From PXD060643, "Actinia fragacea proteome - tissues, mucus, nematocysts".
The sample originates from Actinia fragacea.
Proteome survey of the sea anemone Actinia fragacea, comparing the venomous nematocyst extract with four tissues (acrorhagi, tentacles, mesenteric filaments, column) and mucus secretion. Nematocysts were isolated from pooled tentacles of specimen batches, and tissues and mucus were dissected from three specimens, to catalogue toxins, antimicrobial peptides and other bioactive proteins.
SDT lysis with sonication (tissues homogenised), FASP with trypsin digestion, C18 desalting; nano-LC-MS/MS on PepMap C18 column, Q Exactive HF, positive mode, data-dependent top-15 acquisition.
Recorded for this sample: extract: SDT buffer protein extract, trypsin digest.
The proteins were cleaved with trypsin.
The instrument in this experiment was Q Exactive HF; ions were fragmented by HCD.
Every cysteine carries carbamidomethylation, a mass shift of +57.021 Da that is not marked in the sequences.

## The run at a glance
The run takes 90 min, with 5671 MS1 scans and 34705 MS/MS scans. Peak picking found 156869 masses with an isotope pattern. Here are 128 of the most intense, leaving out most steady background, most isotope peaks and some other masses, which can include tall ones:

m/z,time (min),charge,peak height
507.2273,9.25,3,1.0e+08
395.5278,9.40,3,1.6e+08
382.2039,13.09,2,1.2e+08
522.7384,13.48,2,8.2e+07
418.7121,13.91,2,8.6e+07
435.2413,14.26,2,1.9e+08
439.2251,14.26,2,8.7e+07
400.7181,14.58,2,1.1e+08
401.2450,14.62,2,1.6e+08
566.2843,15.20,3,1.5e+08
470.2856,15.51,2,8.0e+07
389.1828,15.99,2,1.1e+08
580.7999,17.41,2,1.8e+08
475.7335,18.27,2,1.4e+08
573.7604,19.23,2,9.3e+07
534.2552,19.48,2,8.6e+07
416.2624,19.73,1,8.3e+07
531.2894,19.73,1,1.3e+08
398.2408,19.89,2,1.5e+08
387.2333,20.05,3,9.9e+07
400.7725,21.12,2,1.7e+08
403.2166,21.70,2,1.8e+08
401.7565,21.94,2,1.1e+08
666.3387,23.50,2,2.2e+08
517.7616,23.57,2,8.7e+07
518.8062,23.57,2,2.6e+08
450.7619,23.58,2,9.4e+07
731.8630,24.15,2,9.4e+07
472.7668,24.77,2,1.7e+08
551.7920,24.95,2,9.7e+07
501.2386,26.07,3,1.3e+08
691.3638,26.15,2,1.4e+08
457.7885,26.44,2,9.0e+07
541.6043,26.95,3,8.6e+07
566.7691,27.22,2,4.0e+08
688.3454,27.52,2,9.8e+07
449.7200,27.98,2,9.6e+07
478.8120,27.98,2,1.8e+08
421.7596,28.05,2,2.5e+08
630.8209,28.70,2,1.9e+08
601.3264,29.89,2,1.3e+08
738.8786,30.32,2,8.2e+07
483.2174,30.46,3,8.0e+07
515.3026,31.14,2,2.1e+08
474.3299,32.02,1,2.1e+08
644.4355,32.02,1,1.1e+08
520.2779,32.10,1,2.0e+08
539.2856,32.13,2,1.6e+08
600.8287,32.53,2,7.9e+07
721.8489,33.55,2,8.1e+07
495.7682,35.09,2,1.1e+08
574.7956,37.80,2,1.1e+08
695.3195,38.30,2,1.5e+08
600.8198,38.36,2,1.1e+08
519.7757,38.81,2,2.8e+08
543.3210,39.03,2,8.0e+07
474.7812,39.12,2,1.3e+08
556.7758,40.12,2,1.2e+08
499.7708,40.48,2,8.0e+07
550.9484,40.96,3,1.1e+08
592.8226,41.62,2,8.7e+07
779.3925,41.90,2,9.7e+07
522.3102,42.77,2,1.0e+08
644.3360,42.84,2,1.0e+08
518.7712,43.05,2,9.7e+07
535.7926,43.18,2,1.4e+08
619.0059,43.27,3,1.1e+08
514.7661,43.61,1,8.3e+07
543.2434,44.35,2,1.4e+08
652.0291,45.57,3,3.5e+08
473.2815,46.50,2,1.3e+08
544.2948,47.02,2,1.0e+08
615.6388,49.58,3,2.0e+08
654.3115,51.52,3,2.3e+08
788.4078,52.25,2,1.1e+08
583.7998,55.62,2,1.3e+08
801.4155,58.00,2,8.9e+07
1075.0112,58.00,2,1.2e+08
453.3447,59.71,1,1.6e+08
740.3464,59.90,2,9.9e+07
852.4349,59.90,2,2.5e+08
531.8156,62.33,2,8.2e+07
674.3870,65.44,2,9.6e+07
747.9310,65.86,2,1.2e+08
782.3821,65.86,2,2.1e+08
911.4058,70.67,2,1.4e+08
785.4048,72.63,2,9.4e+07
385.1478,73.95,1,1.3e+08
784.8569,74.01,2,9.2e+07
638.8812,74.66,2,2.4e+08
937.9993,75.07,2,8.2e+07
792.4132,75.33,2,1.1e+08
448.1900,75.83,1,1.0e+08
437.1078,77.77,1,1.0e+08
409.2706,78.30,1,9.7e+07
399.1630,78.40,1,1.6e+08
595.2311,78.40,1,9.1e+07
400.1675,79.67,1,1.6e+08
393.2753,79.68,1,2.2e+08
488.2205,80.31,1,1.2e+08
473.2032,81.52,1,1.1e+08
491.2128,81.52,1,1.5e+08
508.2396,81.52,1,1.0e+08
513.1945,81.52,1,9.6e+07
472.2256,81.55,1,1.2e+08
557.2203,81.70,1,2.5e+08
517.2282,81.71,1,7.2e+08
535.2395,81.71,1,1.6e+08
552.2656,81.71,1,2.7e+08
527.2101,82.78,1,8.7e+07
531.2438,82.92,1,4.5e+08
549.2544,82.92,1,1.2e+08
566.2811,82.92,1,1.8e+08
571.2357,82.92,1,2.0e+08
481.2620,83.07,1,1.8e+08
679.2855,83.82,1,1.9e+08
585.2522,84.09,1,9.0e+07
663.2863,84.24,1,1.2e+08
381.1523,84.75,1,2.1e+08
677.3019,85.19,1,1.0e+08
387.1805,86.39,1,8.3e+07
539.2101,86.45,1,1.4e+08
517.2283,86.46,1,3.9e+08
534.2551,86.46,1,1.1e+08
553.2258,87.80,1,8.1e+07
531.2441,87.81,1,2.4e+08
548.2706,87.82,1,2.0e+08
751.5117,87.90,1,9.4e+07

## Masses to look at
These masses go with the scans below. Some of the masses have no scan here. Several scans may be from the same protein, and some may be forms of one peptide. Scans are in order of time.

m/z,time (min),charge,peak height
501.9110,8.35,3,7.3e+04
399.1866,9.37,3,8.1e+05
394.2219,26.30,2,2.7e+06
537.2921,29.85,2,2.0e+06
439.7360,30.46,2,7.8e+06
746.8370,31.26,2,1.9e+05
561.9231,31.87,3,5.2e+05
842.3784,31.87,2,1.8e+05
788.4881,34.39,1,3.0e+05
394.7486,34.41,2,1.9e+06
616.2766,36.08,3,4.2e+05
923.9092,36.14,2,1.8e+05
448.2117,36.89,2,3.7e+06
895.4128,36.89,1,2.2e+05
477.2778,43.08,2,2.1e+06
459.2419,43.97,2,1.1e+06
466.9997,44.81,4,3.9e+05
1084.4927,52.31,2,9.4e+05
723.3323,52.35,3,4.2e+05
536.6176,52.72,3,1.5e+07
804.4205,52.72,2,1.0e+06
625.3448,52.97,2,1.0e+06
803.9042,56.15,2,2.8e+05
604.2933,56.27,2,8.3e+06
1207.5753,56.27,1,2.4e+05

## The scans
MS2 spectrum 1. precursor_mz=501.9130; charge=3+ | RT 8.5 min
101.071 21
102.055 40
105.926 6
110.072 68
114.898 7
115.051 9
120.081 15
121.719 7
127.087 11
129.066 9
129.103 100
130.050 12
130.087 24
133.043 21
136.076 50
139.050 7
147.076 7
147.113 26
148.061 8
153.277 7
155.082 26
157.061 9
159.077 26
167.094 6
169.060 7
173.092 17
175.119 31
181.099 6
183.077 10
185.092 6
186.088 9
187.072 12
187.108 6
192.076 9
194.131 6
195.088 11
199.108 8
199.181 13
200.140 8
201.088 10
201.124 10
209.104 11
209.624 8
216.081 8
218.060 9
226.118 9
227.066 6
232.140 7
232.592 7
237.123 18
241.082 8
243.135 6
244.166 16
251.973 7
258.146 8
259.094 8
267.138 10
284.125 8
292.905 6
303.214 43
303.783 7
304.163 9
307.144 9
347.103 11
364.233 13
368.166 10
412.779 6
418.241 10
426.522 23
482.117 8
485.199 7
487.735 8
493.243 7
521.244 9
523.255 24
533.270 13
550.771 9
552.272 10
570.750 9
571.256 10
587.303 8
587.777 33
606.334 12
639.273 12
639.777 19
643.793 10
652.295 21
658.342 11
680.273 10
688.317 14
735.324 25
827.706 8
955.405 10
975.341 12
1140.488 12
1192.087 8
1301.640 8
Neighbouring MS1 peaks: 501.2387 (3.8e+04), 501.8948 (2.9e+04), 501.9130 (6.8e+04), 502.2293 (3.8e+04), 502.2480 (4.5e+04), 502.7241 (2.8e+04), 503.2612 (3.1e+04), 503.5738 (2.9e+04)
Suggested sequence: IIHGQGYSDDDKR
How sure: firm, 99%
Runners-up: nothing close
Peak annotations: imm. Q (101.071); imm. H (110.072); imm. Y (136.076); y1 (175.119); a2 (199.181); y3(2+) (209.624); y4(2+) (267.138); y2 (303.214); b3 (364.233); y6(2+) (368.166); y3 (418.241); y11(3+) (426.522); y4 (533.270); y10(2+) (570.750); y10(2+) isotope (571.256); b6 (606.334); y11(2+) (639.273); y6 (735.324); y8 (955.405); y10 (1140.488)

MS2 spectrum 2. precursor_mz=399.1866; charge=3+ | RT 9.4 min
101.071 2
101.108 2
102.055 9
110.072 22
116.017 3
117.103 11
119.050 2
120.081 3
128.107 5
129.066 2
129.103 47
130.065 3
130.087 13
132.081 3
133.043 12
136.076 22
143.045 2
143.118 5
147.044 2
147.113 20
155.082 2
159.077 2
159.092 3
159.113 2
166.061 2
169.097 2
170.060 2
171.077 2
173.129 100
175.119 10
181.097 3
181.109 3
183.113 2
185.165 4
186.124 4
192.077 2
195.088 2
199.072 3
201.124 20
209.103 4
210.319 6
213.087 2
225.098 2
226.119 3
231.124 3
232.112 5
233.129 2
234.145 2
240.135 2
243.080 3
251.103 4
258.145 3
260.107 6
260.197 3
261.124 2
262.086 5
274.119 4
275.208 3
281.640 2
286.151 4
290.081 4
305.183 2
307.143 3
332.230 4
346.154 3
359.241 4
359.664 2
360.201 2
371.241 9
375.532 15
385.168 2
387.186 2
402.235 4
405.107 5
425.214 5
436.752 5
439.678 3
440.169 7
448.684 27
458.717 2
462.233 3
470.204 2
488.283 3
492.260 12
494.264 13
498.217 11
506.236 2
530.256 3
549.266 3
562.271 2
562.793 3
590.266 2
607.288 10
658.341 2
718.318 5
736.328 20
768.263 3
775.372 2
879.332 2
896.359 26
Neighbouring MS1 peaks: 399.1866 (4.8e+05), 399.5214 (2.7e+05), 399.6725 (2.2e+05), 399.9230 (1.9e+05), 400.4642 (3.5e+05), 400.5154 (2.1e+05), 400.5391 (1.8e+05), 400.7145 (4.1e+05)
Suggested sequence: SLVCEDCGKK
How sure: firm, 99%
Runners-up: nothing close
Peak annotations: imm. K (101.108); imm. E (102.055); y1-18 (129.103); y1-17 (130.087); imm. C(cam) (133.043); y1 (147.113); a2 (173.129); b2-18 (183.113); int(GK) (186.124); b2 (201.124); int(VC-28) (232.112); int(VC) (260.107); int(CE-28) (262.086); y2 (275.208); int(CE) (290.081); y3 (332.230); int(CGK) (346.154); y6-18(2+) (359.664); int(CED) (405.107); y7-18(2+) (439.678); y7-17(2+) (440.169); y7(2+) (448.684); y4 (492.260); y8(2+) (498.217); y5-17 (590.266); y5 (607.288); y6-18 (718.318); y6 (736.328); y7-17 (879.332); y7 (896.359)

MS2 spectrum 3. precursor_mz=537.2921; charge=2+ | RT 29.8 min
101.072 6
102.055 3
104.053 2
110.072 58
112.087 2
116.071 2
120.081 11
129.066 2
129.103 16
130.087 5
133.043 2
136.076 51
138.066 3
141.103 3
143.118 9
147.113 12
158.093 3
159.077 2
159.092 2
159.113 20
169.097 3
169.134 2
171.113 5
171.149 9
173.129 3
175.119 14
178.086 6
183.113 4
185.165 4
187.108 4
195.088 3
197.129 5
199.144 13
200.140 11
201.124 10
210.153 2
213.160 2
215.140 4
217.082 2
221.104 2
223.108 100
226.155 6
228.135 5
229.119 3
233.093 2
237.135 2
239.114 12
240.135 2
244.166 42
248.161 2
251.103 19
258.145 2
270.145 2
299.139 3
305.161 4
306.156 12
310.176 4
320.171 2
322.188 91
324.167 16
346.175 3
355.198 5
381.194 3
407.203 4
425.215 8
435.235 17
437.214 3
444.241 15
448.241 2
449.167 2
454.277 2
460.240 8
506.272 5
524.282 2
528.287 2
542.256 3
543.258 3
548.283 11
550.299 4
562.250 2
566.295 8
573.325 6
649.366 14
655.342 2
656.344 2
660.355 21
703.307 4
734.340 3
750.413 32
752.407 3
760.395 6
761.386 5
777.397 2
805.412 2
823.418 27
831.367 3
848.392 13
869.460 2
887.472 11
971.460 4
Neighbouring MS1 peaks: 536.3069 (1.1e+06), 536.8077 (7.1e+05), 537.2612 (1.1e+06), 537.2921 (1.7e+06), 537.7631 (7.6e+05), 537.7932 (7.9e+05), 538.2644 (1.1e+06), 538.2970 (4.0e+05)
Suggested sequence: SVHTVIDFR
How sure: firm, 99%
Runners-up: nothing close
Peak annotations: imm. H (110.072); imm. R-17 (112.087); imm. F (120.081); y1-17 (158.093); a2 (159.113); b2-18 (169.097); y1 (175.119); b2 (187.108); y2-17 (305.161); b3-18 (306.156); y2 (322.188); b3 (324.167); b4-18 (407.203); b4 (425.215); y7-18(2+) (435.235); y3 (437.214); y7(2+) (444.241); b5-18 (506.272); b5 (524.282); precursor-18(2+) (528.287); y4 (550.299); y5 (649.366); y6 (750.413); y7-18 (869.460); y7 (887.472)

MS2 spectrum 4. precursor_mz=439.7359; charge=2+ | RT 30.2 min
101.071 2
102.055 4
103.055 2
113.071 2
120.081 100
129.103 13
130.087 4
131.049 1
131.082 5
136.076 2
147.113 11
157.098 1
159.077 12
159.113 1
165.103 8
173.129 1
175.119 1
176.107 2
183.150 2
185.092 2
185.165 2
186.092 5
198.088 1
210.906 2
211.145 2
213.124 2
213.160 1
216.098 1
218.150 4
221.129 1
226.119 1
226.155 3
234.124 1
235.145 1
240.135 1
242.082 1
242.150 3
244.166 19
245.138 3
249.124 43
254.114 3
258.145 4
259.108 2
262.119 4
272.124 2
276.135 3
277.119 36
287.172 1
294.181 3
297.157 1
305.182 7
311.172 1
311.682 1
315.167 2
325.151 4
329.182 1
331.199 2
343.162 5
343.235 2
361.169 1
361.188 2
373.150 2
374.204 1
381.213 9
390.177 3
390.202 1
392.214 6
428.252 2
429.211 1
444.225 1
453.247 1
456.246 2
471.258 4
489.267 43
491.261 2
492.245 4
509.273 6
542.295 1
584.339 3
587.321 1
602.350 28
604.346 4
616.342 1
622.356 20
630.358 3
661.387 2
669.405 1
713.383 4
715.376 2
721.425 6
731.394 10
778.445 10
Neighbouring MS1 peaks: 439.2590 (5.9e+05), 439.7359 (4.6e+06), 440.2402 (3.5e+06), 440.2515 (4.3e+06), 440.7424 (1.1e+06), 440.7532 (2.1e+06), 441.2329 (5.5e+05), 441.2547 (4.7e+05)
Suggested sequence: FELPSSAK
How sure: firm, 99%
Runners-up: nothing close
Peak annotations: imm. E (102.055); imm. F (120.081); y1-18 (129.103); y1-17 (130.087); int(SA-28) (131.082); y1 (147.113); int(PS-28) (157.098); int(SA) (159.077); int(LP-28) (183.150); int(PS) (185.092); int(LP) (211.145); y2 (218.150); y5(2+) (245.138); a2 (249.124); int(PSS-18) (254.114); b2-18 (259.108); int(PSS) (272.124); b2 (277.119); y3-18 (287.172); y3 (305.182); int(PSSA) (343.162); y4-18 (374.204); b3 (390.202); y4 (392.214); y5-18 (471.258); y5 (489.267); y6-18 (584.339); y6 (602.350); y7-18 (713.383); y7 (731.394)

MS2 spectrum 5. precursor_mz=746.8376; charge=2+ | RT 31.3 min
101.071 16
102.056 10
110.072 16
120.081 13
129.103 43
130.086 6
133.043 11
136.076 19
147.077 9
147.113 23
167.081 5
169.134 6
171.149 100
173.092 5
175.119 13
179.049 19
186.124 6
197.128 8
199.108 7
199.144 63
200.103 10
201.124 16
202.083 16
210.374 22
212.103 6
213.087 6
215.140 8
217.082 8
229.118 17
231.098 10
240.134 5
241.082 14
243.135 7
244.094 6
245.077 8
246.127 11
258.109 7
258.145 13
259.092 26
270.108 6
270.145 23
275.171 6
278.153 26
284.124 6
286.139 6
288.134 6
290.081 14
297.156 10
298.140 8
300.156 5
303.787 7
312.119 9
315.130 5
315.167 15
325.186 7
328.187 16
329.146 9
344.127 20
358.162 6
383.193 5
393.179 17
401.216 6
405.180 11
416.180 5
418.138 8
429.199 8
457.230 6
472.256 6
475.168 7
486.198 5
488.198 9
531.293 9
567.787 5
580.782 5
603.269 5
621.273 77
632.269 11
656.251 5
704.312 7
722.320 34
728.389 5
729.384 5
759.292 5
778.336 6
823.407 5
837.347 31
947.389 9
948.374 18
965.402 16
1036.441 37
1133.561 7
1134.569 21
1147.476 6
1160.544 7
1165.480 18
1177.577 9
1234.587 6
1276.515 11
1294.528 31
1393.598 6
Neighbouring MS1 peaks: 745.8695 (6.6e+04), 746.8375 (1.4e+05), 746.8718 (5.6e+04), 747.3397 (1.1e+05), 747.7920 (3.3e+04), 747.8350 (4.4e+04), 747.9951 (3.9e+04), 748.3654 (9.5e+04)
Suggested sequence: VVEEAQDTPMDMK
How sure: firm, 99%
Runners-up: nothing close
Peak annotations: imm. Q (101.071); imm. E (102.056); y1-18 (129.103); y1-17 (130.086); y1 (147.113); a2 (171.149); int(TP) (199.108); b2 (199.144); int(AQ) (200.103); int(VE-28) (201.124); int(DT) (217.082); int(VE) (229.118); int(EE-28) (231.098); int(EE-18) (241.082); int(QD) (244.094); int(EE) (259.092); y2 (278.153); int(AQD) (315.130); b3 (328.187); int(EAQ) (329.146); int(PMD) (344.127); int(VEE) (358.162); y3 (393.179); int(AQDT) (416.180); int(VEEA) (429.199); b4 (457.230); int(PMDM) (475.168); y5 (621.273); y6-18 (704.312); y6 (722.320); y7 (837.347); y8-18 (947.389); y8-17 (948.374); y8 (965.402); y9 (1036.441); y10-18 (1147.476); y10 (1165.480); y11-18 (1276.515); y11 (1294.528); y12 (1393.598)

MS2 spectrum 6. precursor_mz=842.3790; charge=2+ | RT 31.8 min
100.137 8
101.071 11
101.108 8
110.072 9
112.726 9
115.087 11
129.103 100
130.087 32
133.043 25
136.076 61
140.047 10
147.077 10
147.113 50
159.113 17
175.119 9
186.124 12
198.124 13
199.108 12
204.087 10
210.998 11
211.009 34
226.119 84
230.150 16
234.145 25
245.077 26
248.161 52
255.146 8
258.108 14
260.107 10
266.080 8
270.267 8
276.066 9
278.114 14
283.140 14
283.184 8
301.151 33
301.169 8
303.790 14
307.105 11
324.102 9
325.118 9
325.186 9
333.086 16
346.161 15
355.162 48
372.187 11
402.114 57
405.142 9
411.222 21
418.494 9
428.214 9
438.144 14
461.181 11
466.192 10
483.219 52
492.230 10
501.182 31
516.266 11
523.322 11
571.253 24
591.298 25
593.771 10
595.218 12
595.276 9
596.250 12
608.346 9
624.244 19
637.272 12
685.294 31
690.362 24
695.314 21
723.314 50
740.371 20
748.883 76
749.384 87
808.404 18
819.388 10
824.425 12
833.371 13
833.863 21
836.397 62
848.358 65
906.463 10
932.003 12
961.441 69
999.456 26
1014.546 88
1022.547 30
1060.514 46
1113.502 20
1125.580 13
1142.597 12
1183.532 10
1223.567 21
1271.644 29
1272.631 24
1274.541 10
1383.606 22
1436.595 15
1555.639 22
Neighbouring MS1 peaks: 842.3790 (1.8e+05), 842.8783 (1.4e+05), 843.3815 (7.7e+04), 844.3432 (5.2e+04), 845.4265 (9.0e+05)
Suggested sequence: KGDCYVIYNCYTK
How sure: firm, 99%
Runners-up: nothing close
Peak annotations: a1 (101.108); y1-18 (129.103); y1-17 (130.087); imm. C(cam) (133.043); imm. Y (136.076); y1 (147.113); b2 (186.124); y2-18 (230.150); y2 (248.161); b3-18 (283.140); b3 (301.151); int(GDC) (333.086); y3 (411.222); int(YNC) (438.144); b4 (461.181); y4 (571.253); a5 (596.250); b5 (624.244); b10(2+) (637.272); y5 (685.294); a6 (695.314); b6 (723.314); a7 (808.404); precursor-18(2+) (833.371); precursor-17(2+) (833.863); b7 (836.397); y6 (848.358); y7 (961.441); b8 (999.456); y8 (1060.514); b9 (1113.502); y9 (1223.567); y10 (1383.606); b11 (1436.595); y12 (1555.639)

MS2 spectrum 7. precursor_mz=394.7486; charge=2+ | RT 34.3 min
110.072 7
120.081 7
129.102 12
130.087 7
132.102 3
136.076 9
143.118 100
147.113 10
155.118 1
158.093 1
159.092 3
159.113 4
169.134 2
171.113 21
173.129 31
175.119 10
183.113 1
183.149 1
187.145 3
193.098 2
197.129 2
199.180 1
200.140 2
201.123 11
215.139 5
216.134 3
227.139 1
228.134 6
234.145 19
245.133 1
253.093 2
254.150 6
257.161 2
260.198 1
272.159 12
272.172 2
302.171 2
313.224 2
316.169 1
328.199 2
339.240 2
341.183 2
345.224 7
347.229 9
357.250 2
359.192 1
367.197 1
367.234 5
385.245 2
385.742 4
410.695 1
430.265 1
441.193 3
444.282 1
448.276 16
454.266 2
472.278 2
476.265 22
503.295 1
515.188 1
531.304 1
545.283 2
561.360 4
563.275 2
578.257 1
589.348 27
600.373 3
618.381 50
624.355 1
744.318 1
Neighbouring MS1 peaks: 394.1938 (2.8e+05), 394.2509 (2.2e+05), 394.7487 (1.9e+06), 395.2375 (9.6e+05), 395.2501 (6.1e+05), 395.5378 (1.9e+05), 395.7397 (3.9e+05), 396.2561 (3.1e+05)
Suggested sequence: GLGITLSK
How sure: good, 95%
Runners-up: nothing close
Peak annotations: y1-18 (129.102); y1-17 (130.087); a2 (143.118); y1 (147.113); b2 (171.113); int(LS-28) (173.129); int(LS-18) (183.113); int(IT-28) (187.145); int(IT-18) (197.129); a3 (200.140); int(LS) (201.123); int(IT) (215.139); y2-18 (216.134); b3 (228.134); y2 (234.145); int(GIT-18) (254.150); int(GIT) (272.159); int(TLS) (302.171); y3 (347.229); int(LGIT) (385.245); precursor-18(2+) (385.742); y4-18 (430.265); y4 (448.276); y5 (561.360); y6-18 (600.373); y6 (618.381)

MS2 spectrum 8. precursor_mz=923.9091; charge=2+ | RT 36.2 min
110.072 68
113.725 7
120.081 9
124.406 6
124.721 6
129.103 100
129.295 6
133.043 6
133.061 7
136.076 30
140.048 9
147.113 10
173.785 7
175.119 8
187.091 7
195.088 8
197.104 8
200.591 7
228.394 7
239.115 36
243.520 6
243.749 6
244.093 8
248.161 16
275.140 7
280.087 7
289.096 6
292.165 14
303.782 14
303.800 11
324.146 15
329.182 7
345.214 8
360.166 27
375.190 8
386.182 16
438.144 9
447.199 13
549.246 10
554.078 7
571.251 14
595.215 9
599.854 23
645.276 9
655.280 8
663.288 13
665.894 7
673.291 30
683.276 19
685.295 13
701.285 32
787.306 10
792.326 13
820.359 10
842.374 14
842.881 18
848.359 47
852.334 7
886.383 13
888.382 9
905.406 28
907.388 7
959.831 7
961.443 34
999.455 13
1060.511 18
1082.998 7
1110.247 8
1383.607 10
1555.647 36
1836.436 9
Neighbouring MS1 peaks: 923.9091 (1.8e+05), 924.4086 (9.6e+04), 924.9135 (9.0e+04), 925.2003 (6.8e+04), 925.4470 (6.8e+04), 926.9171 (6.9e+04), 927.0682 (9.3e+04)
Compared with scan 6, the neutral mass is about 163.06 Da heavier. Shared peaks include scan 6's y2, y4, y5, y6, y7, y8, y10 and y12. Moved by the same mass: that scan's b5 to 787.306 (b6 here), b6 to 886.383 (b7 here), b7 to 999.455 (b8 here).
Suggested sequence: YKGDCYVIYNCYTK
How sure: firm, 99%
Runners-up: nothing close
Peak annotations: y1-18 (129.103); imm. C(cam) (133.043); imm. Y (136.076); y1 (147.113); y2 (248.161); b2-17 (275.140); b2 (292.165); int(YNC) (438.144); y4 (571.251); y5 (685.295); b6 (787.306); y13(2+) (842.374); y13(2+) isotope (842.881); y6 (848.359); b7 (886.383); y7 (961.443); b8 (999.455); y8 (1060.511); y10 (1383.607); y12 (1555.647)

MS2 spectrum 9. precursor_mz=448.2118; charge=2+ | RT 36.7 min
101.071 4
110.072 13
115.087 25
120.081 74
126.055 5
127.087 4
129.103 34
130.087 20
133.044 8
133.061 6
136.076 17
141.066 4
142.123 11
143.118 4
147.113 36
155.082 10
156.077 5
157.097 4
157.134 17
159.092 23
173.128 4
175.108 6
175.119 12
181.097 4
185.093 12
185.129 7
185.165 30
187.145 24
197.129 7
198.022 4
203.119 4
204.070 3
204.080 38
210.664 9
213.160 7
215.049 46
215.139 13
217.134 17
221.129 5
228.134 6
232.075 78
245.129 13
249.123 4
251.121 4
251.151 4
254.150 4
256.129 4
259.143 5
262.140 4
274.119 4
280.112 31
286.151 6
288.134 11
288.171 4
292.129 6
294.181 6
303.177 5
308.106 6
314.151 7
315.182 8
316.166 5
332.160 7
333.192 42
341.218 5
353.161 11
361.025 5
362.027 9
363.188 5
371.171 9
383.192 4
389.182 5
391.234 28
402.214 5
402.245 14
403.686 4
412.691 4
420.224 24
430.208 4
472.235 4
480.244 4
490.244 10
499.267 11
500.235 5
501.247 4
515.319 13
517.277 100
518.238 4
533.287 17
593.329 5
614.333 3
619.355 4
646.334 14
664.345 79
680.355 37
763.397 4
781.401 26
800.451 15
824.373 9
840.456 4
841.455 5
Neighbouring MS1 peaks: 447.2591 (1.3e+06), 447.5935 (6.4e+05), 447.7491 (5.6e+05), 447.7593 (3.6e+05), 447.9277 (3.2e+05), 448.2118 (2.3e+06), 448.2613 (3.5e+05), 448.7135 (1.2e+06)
Suggested sequence: ACFPSWK
How sure: firm, 99%
Runners-up: nothing close
Peak annotations: imm. F (120.081); y1-18 (129.103); y1-17 (130.087); imm. C(cam) (133.044); y1 (147.113); int(PS-28) (157.097); imm. W (159.092); int(PS) (185.093); a2 (204.080); int(FP-28) (217.134); b2 (232.075); int(FP) (245.129); y4(2+) (259.143); int(SW) (274.119); int(CF-28) (280.112); int(CF) (308.106); int(FPS-18) (314.151); y2-18 (315.182); y2-17 (316.166); int(FPS) (332.160); y2 (333.192); int(PSW-18) (353.161); int(PSW) (371.171); y3-18 (402.214); y6-18(2+) (403.686); y6(2+) (412.691); y3 (420.224); y4-18 (499.267); y4 (517.277); int(FPSW) (518.238); y5-18 (646.334); y5 (664.345); y6 (824.373)

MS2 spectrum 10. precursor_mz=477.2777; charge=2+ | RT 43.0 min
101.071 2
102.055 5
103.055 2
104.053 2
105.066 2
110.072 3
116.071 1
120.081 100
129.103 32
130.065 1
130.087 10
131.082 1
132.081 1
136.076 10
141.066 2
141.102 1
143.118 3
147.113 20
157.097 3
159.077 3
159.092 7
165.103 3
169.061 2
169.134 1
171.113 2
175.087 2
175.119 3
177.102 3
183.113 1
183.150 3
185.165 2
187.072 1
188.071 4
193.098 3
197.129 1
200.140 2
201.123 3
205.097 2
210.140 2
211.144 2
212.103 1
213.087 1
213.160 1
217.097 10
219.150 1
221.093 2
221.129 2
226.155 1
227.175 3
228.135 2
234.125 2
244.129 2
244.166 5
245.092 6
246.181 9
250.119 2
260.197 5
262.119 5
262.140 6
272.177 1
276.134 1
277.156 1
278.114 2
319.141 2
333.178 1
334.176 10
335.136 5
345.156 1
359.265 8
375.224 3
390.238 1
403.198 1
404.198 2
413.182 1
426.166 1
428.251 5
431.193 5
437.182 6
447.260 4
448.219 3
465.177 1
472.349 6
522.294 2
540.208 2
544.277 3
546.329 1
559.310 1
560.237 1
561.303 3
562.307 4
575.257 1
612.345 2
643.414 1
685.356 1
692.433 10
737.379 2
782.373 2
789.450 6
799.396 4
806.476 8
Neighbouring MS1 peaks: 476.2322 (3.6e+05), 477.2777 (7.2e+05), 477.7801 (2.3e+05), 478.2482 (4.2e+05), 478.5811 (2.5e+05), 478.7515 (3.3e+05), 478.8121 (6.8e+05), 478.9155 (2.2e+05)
Suggested sequence: FNGYILVK
How sure: firm, 99%
Runners-up: nothing close
Peak annotations: imm. F (120.081); y1-18 (129.103); y1-17 (130.087); imm. Y (136.076); y1 (147.113); int(LV-28) (185.165); int(GY-28) (193.098); int(LV) (213.160); int(GY) (221.093); int(IL) (227.175); a2 (234.125); b2-17 (245.092); y2 (246.181); b2 (262.119); int(YI) (277.156); b3 (319.141); int(GYI) (334.176); int(NGY) (335.136); y3 (359.265); int(YIL) (390.238); int(GYIL) (447.260); int(NGYI) (448.219); b4-17 (465.177); y4 (472.349); y6 (692.433); y7-17 (789.450); y7 (806.476)

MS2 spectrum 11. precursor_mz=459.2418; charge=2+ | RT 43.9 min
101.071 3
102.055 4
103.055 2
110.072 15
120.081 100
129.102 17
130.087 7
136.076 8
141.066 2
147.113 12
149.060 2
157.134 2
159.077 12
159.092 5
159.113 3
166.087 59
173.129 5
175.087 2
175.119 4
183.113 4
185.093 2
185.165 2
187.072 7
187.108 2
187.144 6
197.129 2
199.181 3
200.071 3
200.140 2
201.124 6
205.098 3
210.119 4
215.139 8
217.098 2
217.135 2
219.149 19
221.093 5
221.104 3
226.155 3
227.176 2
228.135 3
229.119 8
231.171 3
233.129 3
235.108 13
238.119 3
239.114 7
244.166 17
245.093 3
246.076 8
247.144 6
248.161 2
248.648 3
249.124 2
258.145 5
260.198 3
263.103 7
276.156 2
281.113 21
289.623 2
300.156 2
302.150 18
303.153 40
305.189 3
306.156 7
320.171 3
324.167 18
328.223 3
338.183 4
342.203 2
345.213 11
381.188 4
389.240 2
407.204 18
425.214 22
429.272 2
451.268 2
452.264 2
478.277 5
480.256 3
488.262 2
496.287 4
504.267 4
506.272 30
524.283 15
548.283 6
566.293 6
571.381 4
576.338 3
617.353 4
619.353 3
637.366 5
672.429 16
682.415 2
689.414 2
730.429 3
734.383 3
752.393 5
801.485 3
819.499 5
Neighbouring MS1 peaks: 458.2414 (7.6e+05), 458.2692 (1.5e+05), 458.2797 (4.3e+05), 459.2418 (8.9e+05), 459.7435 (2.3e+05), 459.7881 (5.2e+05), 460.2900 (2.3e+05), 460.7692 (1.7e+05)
Against scan 3, this peptide measures about 156.10 Da lighter. Recurring here: scan 3's b2, b3, b4 and b5. Shifted by that mass: scan 3's y2 to 166.087 (y1 here), y3 to 281.113 (y2 here).
Suggested sequence: SVHTVIDF
How sure: firm, 99%
Runners-up: nothing close
Peak annotations: imm. H (110.072); imm. F (120.081); a2 (159.113); y1 (166.087); int(TV-28) (173.129); int(TV-18) (183.113); b2 (187.108); int(TV) (201.124); int(HT-18) (221.104); int(ID) (229.119); int(HT) (239.114); y2-18 (263.103); y2 (281.113); b3-18 (306.156); int(VHT-18) (320.171); b3 (324.167); int(VHT) (338.183); b4-18 (407.204); b4 (425.214); int(HTVI) (451.268); a5 (496.287); b5-18 (506.272); b5 (524.283); b6-18 (619.353); b6 (637.366); b7-18 (734.383); b7 (752.393)

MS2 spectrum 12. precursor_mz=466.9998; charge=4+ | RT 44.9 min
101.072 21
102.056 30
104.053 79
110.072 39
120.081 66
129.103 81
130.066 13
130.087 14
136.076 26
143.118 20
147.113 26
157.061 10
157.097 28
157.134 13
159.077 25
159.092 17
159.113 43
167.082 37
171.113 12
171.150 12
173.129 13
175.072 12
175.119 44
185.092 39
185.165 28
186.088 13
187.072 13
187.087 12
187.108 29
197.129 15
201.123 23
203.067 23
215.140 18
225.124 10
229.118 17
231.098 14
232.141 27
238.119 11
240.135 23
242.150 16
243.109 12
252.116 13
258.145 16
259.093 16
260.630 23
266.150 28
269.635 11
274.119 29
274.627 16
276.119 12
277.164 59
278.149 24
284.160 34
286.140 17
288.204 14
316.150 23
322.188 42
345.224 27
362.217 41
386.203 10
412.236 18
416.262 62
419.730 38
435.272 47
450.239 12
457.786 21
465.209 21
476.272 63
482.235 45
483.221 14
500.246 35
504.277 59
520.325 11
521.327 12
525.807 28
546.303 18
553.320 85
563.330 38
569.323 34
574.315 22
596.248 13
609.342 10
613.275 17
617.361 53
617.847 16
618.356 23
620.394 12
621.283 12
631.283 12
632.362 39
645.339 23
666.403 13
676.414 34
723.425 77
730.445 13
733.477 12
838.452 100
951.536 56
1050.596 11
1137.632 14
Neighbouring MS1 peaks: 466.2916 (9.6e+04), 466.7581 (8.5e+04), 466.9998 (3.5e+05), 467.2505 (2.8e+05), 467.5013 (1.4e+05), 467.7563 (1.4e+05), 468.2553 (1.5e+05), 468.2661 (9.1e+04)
Suggested sequence: EKQNMPSVIDGIHALGR
How sure: firm, 99%
Runners-up: nothing close
Peak annotations: imm. Q (101.072); a1 (102.056); imm. M (104.053); imm. H (110.072); int(GI-28) (143.118); int(SV-28) (159.113); int(GI) (171.113); y1 (175.119); b3-17(2+) (185.092); int(SV) (187.108); int(ID-28) (201.123); int(ID) (229.118); y2 (232.141); b2-18 (240.135); int(ALG) (242.150); int(QN) (243.109); b2 (258.145); int(PSV-18) (266.150); y5(2+) (277.164); int(PSV) (284.160); int(IDG) (286.140); b5(2+) (316.150); int(IHA) (322.188); y3 (345.224); y7(2+) (362.217); b3 (386.203); y12(3+) (412.236); y4 (416.262); y8(2+) (419.730); int(IHAL) (435.272); y9(2+) (476.272); b4-18 (482.235); b4-17 (483.221); b4 (500.246); y10(2+) (525.807); y5 (553.320); y11(2+) (569.323); b5-18 (613.275); y12(2+) (617.847); b5 (631.283); y6 (666.403); y7 (723.425); y8 (838.452); y9 (951.536); y10 (1050.596); y11 (1137.632)

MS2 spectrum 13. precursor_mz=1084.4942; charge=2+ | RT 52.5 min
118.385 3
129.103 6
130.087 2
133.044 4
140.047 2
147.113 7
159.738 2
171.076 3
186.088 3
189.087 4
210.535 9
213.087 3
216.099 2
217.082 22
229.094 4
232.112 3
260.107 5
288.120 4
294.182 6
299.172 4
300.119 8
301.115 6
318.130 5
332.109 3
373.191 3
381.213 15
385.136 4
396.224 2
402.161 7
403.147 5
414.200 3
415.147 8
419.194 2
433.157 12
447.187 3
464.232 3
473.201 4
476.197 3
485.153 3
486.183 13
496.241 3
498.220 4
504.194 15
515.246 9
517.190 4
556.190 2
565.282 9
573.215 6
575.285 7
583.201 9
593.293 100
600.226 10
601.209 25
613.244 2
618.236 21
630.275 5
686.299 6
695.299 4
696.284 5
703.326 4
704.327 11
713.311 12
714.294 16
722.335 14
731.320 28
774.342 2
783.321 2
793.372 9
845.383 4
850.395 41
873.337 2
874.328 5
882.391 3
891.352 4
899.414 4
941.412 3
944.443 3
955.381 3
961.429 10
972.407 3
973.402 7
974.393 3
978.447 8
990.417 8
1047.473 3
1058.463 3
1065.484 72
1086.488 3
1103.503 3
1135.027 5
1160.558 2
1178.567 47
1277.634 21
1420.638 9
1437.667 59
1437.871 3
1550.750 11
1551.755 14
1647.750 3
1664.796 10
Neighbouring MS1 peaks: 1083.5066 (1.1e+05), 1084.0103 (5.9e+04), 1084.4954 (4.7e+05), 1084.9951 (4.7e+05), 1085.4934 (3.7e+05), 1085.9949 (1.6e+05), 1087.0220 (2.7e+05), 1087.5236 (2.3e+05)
Suggested sequence: TDTDANICVISQGAEPDSFK
How sure: firm, 99%
Runners-up: nothing close
Peak annotations: y1-18 (129.103); y1-17 (130.087); imm. C(cam) (133.044); y1 (147.113); int(AN) (186.088); a2 (189.087); int(PD) (213.087); int(SQ) (216.099); b2 (217.082); int(CV-28) (232.112); int(CV) (260.107); int(TDA) (288.120); y2 (294.182); int(ANI) (299.172); b3-18 (300.119); int(DAN) (301.115); b3 (318.130); int(DTD) (332.109); int(ICV) (373.191); y3 (381.213); int(TDAN) (402.161); int(DTDA) (403.147); int(DANI) (414.200); b4-18 (415.147); b4 (433.157); int(PDSF) (447.187); a5 (476.197); b5-18 (486.183); y4 (496.241); b5 (504.194); y5-18 (575.285); y5 (593.293); b6-18 (600.226); b6-17 (601.209); b6 (618.236); a7 (703.326); y6-18 (704.327); b7-18 (713.311); b7-17 (714.294); y6 (722.335); b7 (731.320); y7 (793.372); y8 (850.395); b8-18 (873.337); b8-17 (874.328); b8 (891.352); y9-17 (961.429); b9-18 (972.407); b9-17 (973.402); y9 (978.447); b9 (990.417); y10-18 (1047.473); y10 (1065.484); b10 (1103.503); y11-18 (1160.558); y11 (1178.567); y12 (1277.634); y13-17 (1420.638); y13 (1437.667); y14 (1550.750); y14 isotope (1551.755); y15 (1664.796)

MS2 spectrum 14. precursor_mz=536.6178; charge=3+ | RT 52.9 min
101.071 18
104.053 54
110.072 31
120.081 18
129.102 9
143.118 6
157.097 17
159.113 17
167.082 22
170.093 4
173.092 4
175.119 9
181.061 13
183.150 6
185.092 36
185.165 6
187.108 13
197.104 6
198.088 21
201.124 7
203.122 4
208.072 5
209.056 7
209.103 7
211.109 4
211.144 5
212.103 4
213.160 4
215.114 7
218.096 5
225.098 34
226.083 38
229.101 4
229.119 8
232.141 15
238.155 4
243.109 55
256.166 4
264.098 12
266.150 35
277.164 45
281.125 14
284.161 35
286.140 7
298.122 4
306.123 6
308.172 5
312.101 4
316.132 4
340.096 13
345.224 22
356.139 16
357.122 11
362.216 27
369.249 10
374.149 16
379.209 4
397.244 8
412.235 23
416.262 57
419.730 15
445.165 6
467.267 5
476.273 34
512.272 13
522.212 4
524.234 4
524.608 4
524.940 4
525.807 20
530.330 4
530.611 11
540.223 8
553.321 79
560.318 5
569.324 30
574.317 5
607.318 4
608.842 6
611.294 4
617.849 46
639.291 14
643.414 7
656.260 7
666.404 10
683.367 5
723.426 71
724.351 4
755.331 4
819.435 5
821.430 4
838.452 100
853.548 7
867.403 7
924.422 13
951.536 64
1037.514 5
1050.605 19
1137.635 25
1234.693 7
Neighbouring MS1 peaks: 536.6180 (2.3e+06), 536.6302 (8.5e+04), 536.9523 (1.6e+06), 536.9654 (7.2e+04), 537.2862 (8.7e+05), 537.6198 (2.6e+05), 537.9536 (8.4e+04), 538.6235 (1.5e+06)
Against scan 12, this peptide measures about 257.14 Da lighter. Shared peaks include scan 12's y9, y9(2+), y10, y10(2+), y11, y11(2+), y12(2+) and y12(3+). Shifted by that mass: that scan's b4 to 243.109 (b2 here), b5 to 374.149 (b3 here).
Suggested sequence: QNMPSVIDGIHALGR
How sure: firm, 99%
Runners-up: nothing close
Peak annotations: a1 (101.071); imm. M (104.053); imm. H (110.072); int(PS-28) (157.097); int(SV-28) (159.113); int(PS-18) (167.082); y1 (175.119); int(PS) (185.092); int(VI-28) (185.165); int(SV) (187.108); int(ID-28) (201.124); int(HA) (209.103); int(VI) (213.160); a2 (215.114); b2-18 (225.098); b2-17 (226.083); int(MP) (229.101); int(ID) (229.119); y2 (232.141); b2 (243.109); int(PSV-18) (266.150); y5(2+) (277.164); int(PSV) (284.161); int(IDG) (286.140); int(MPS-18) (298.122); int(GIH) (308.172); int(MPS) (316.132); y3 (345.224); b3-18 (356.139); b3-17 (357.122); y7(2+) (362.216); b3 (374.149); int(GIHA) (379.209); int(PSVI) (397.244); y12(3+) (412.235); y4 (416.262); y8(2+) (419.730); y9-18(2+) (467.267); y9(2+) (476.273); int(PSVID) (512.272); y10(2+) (525.807); precursor-18(3+) (530.611); b5-18 (540.223); y5 (553.321); y11-18(2+) (560.318); y11(2+) (569.324); y12-18(2+) (608.842); y12(2+) (617.849); b6-18 (639.291); y6 (666.404); y13(2+) (683.367); y7 (723.426); y8-17 (821.430); y8 (838.452); b8-18 (867.403); b9-18 (924.422); y9 (951.536); b10-18 (1037.514); y10 (1050.605); y11 (1137.635); y12 (1234.693)

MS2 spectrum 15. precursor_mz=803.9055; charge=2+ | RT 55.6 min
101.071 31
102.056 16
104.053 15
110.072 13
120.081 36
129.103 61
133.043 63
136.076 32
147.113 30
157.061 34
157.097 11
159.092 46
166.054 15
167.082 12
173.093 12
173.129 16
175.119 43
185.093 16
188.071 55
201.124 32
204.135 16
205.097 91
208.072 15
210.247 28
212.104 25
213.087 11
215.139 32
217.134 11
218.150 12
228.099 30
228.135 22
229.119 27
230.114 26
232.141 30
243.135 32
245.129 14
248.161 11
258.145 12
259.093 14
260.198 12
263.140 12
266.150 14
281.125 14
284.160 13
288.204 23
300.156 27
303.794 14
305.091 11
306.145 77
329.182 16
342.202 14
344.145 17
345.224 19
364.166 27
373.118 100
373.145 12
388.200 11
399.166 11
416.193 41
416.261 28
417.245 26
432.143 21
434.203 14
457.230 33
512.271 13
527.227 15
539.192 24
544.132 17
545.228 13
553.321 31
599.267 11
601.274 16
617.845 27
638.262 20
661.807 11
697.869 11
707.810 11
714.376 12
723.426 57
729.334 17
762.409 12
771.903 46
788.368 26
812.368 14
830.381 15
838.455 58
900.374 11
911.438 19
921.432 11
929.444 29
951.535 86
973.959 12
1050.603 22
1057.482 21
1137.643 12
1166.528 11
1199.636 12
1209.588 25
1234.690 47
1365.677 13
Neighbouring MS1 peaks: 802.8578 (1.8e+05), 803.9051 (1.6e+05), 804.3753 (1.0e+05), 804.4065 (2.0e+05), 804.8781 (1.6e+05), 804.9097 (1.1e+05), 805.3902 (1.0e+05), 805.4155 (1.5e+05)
Compared with scan 14, this peptide measures about 1.04 Da lighter. Shared peaks include that scan's y5, y7, y8, y9, y10, y11, y12 and y12(2+). Shifted by that mass: scan 14's b3 to 373.118.
Suggested sequence: [Gln->pyro-Glu]-QNM[Oxidation]PSVIDGIHALGR
How sure: firm, 99%
Runners-up: nothing close
Peak annotations: imm. Q (101.071); imm. M (104.053); imm. H (110.072); y1 (175.119); b2-18 (208.072); y2 (232.141); int(PSV-18) (266.150); int(PSV) (284.160); y3 (345.224); b3 (373.118); y4 (416.261); int(PSVID) (512.271); b5-18 (539.192); y5 (553.321); y12(2+) (617.845); b6-18 (638.262); y7 (723.426); precursor-64(2+) (771.903); y8 (838.455); y9 (951.535); y10 (1050.603); y11 (1137.643); y12 (1234.690)

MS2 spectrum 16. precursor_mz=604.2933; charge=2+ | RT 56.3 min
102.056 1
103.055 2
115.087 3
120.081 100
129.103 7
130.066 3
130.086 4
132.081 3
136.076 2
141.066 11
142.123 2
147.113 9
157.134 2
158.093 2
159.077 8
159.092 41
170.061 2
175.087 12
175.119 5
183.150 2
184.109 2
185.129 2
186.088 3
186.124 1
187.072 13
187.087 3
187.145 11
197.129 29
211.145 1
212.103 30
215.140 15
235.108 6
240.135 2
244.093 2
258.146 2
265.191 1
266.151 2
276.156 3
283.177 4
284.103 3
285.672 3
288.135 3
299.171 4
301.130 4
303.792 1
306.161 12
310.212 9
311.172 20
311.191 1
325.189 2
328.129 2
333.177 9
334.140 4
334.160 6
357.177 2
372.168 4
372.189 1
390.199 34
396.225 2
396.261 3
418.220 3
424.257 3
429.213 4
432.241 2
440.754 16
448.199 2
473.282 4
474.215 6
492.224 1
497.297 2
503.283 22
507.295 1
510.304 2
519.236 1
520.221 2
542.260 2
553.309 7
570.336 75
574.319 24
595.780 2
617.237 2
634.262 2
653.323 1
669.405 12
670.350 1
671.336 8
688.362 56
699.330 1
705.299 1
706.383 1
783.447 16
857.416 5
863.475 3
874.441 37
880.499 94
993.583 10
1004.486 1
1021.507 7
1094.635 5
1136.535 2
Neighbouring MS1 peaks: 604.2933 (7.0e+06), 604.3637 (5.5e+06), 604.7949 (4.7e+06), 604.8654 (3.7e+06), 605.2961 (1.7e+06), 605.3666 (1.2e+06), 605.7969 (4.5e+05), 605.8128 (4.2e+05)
Suggested sequence: ADFWNALGGEK
How sure: firm, 99%
Runners-up: nothing close
Peak annotations: imm. E (102.056); imm. F (120.081); y1-18 (129.103); y1-17 (130.086); y1 (147.113); int(AL-28) (157.134); int(NA-28) (158.093); a2 (159.077); imm. W (159.092); int(AL) (185.129); int(NA) (186.088); b2 (187.072); int(GGE) (244.093); y2-18 (258.146); y2 (276.156); int(NAL) (299.171); int(WN) (301.130); y3 (333.177); b3 (334.140); int(LGGE) (357.177); int(WNA) (372.168); y4-18 (372.189); y4 (390.199); y8-17(2+) (429.213); int(FWN) (448.199); a4 (492.224); y5 (503.283); int(FWNA) (519.236); b4 (520.221); y6 (574.319); precursor-17(2+) (595.780); b5-17 (617.237); b5 (634.262); y7-18 (670.350); y7-17 (671.336); y7 (688.362); b6 (705.299); y8-17 (857.416); y8 (874.441); y9-17 (1004.486); y9 (1021.507); y10 (1136.535)

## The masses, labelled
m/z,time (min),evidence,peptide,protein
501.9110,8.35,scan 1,IIHGQGYSDDDKR,Guanine nucleotide-binding protein subunit alpha (A0A6P8H5S7)
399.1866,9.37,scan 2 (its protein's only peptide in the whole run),SLVCEDCGKK,UBX domain-containing protein 1-A-like (A0A6P8HQG7) (rests on one peptide)
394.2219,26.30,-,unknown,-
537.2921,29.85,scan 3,SVHTVIDFR,Adseverin-like (A0A6P8I6H3)
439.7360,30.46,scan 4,FELPSSAK,Adseverin-like (A0A6P8I6H3)
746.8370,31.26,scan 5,VVEEAQDTPMDMK,NADH-ubiquinone oxidoreductase subunit 8-like (A0A6P8HC32)
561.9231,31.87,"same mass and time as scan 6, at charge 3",KGDCYVIYNCYTK,Adseverin-like (A0A6P8I6H3)
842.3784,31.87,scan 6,KGDCYVIYNCYTK,Adseverin-like (A0A6P8I6H3)
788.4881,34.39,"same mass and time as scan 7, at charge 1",GLGITLSK,NADH-ubiquinone oxidoreductase subunit 8-like (A0A6P8HC32)
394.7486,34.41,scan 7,GLGITLSK,NADH-ubiquinone oxidoreductase subunit 8-like (A0A6P8HC32)
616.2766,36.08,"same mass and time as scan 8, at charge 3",YKGDCYVIYNCYTK,Adseverin-like (A0A6P8I6H3)
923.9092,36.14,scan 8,YKGDCYVIYNCYTK,Adseverin-like (A0A6P8I6H3)
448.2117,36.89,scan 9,ACFPSWK,Adseverin-like (A0A6P8I6H3)
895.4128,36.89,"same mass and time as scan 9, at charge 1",ACFPSWK,Adseverin-like (A0A6P8I6H3)
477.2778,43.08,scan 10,FNGYILVK,Adseverin-like (A0A6P8I6H3)
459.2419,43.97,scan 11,SVHTVIDF,Adseverin-like (A0A6P8I6H3)
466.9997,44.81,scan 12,EKQNMPSVIDGIHALGR,Transgelin-3-like (A0A6P8H9H3)
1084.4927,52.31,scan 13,TDTDANICVISQGAEPDSFK,Adseverin-like (A0A6P8I6H3)
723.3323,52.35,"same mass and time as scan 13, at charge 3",TDTDANICVISQGAEPDSFK,Adseverin-like (A0A6P8I6H3)
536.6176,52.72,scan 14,QNMPSVIDGIHALGR,Transgelin-3-like (A0A6P8H9H3)
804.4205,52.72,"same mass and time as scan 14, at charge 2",QNMPSVIDGIHALGR,Transgelin-3-like (A0A6P8H9H3)
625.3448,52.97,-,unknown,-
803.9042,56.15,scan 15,[Gln->pyro-Glu]-QNM[Oxidation]PSVIDGIHALGR,Transgelin-3-like (A0A6P8H9H3)
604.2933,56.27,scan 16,ADFWNALGGEK,Adseverin-like (A0A6P8I6H3)
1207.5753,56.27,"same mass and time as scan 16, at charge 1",ADFWNALGGEK,Adseverin-like (A0A6P8I6H3)

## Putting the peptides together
- Scans 3, 4, 6, 8, 9, 10, 11, 13 and 16: 9 peptides of Adseverin-like (LOC116296709, A0A6P8I6H3, Actinia tenebrosa). These scans cover residues 43-56, 236-243, 355-361, 385-393, 518-525, 616-626 and 716-735 of its 836 residues.
- Scans 5 and 7: 2 peptides of NADH-ubiquinone oxidoreductase subunit 8-like (LOC116290328, A0A6P8HC32, Actinia tenebrosa). These scans cover residues 36-48 and 66-73 of its 209 residues.
- Scans 12, 14 and 15: 2 peptides of Transgelin-3-like (LOC116290246, A0A6P8H9H3, Actinia tenebrosa). These scans cover residues 113-129 of its 167 residues.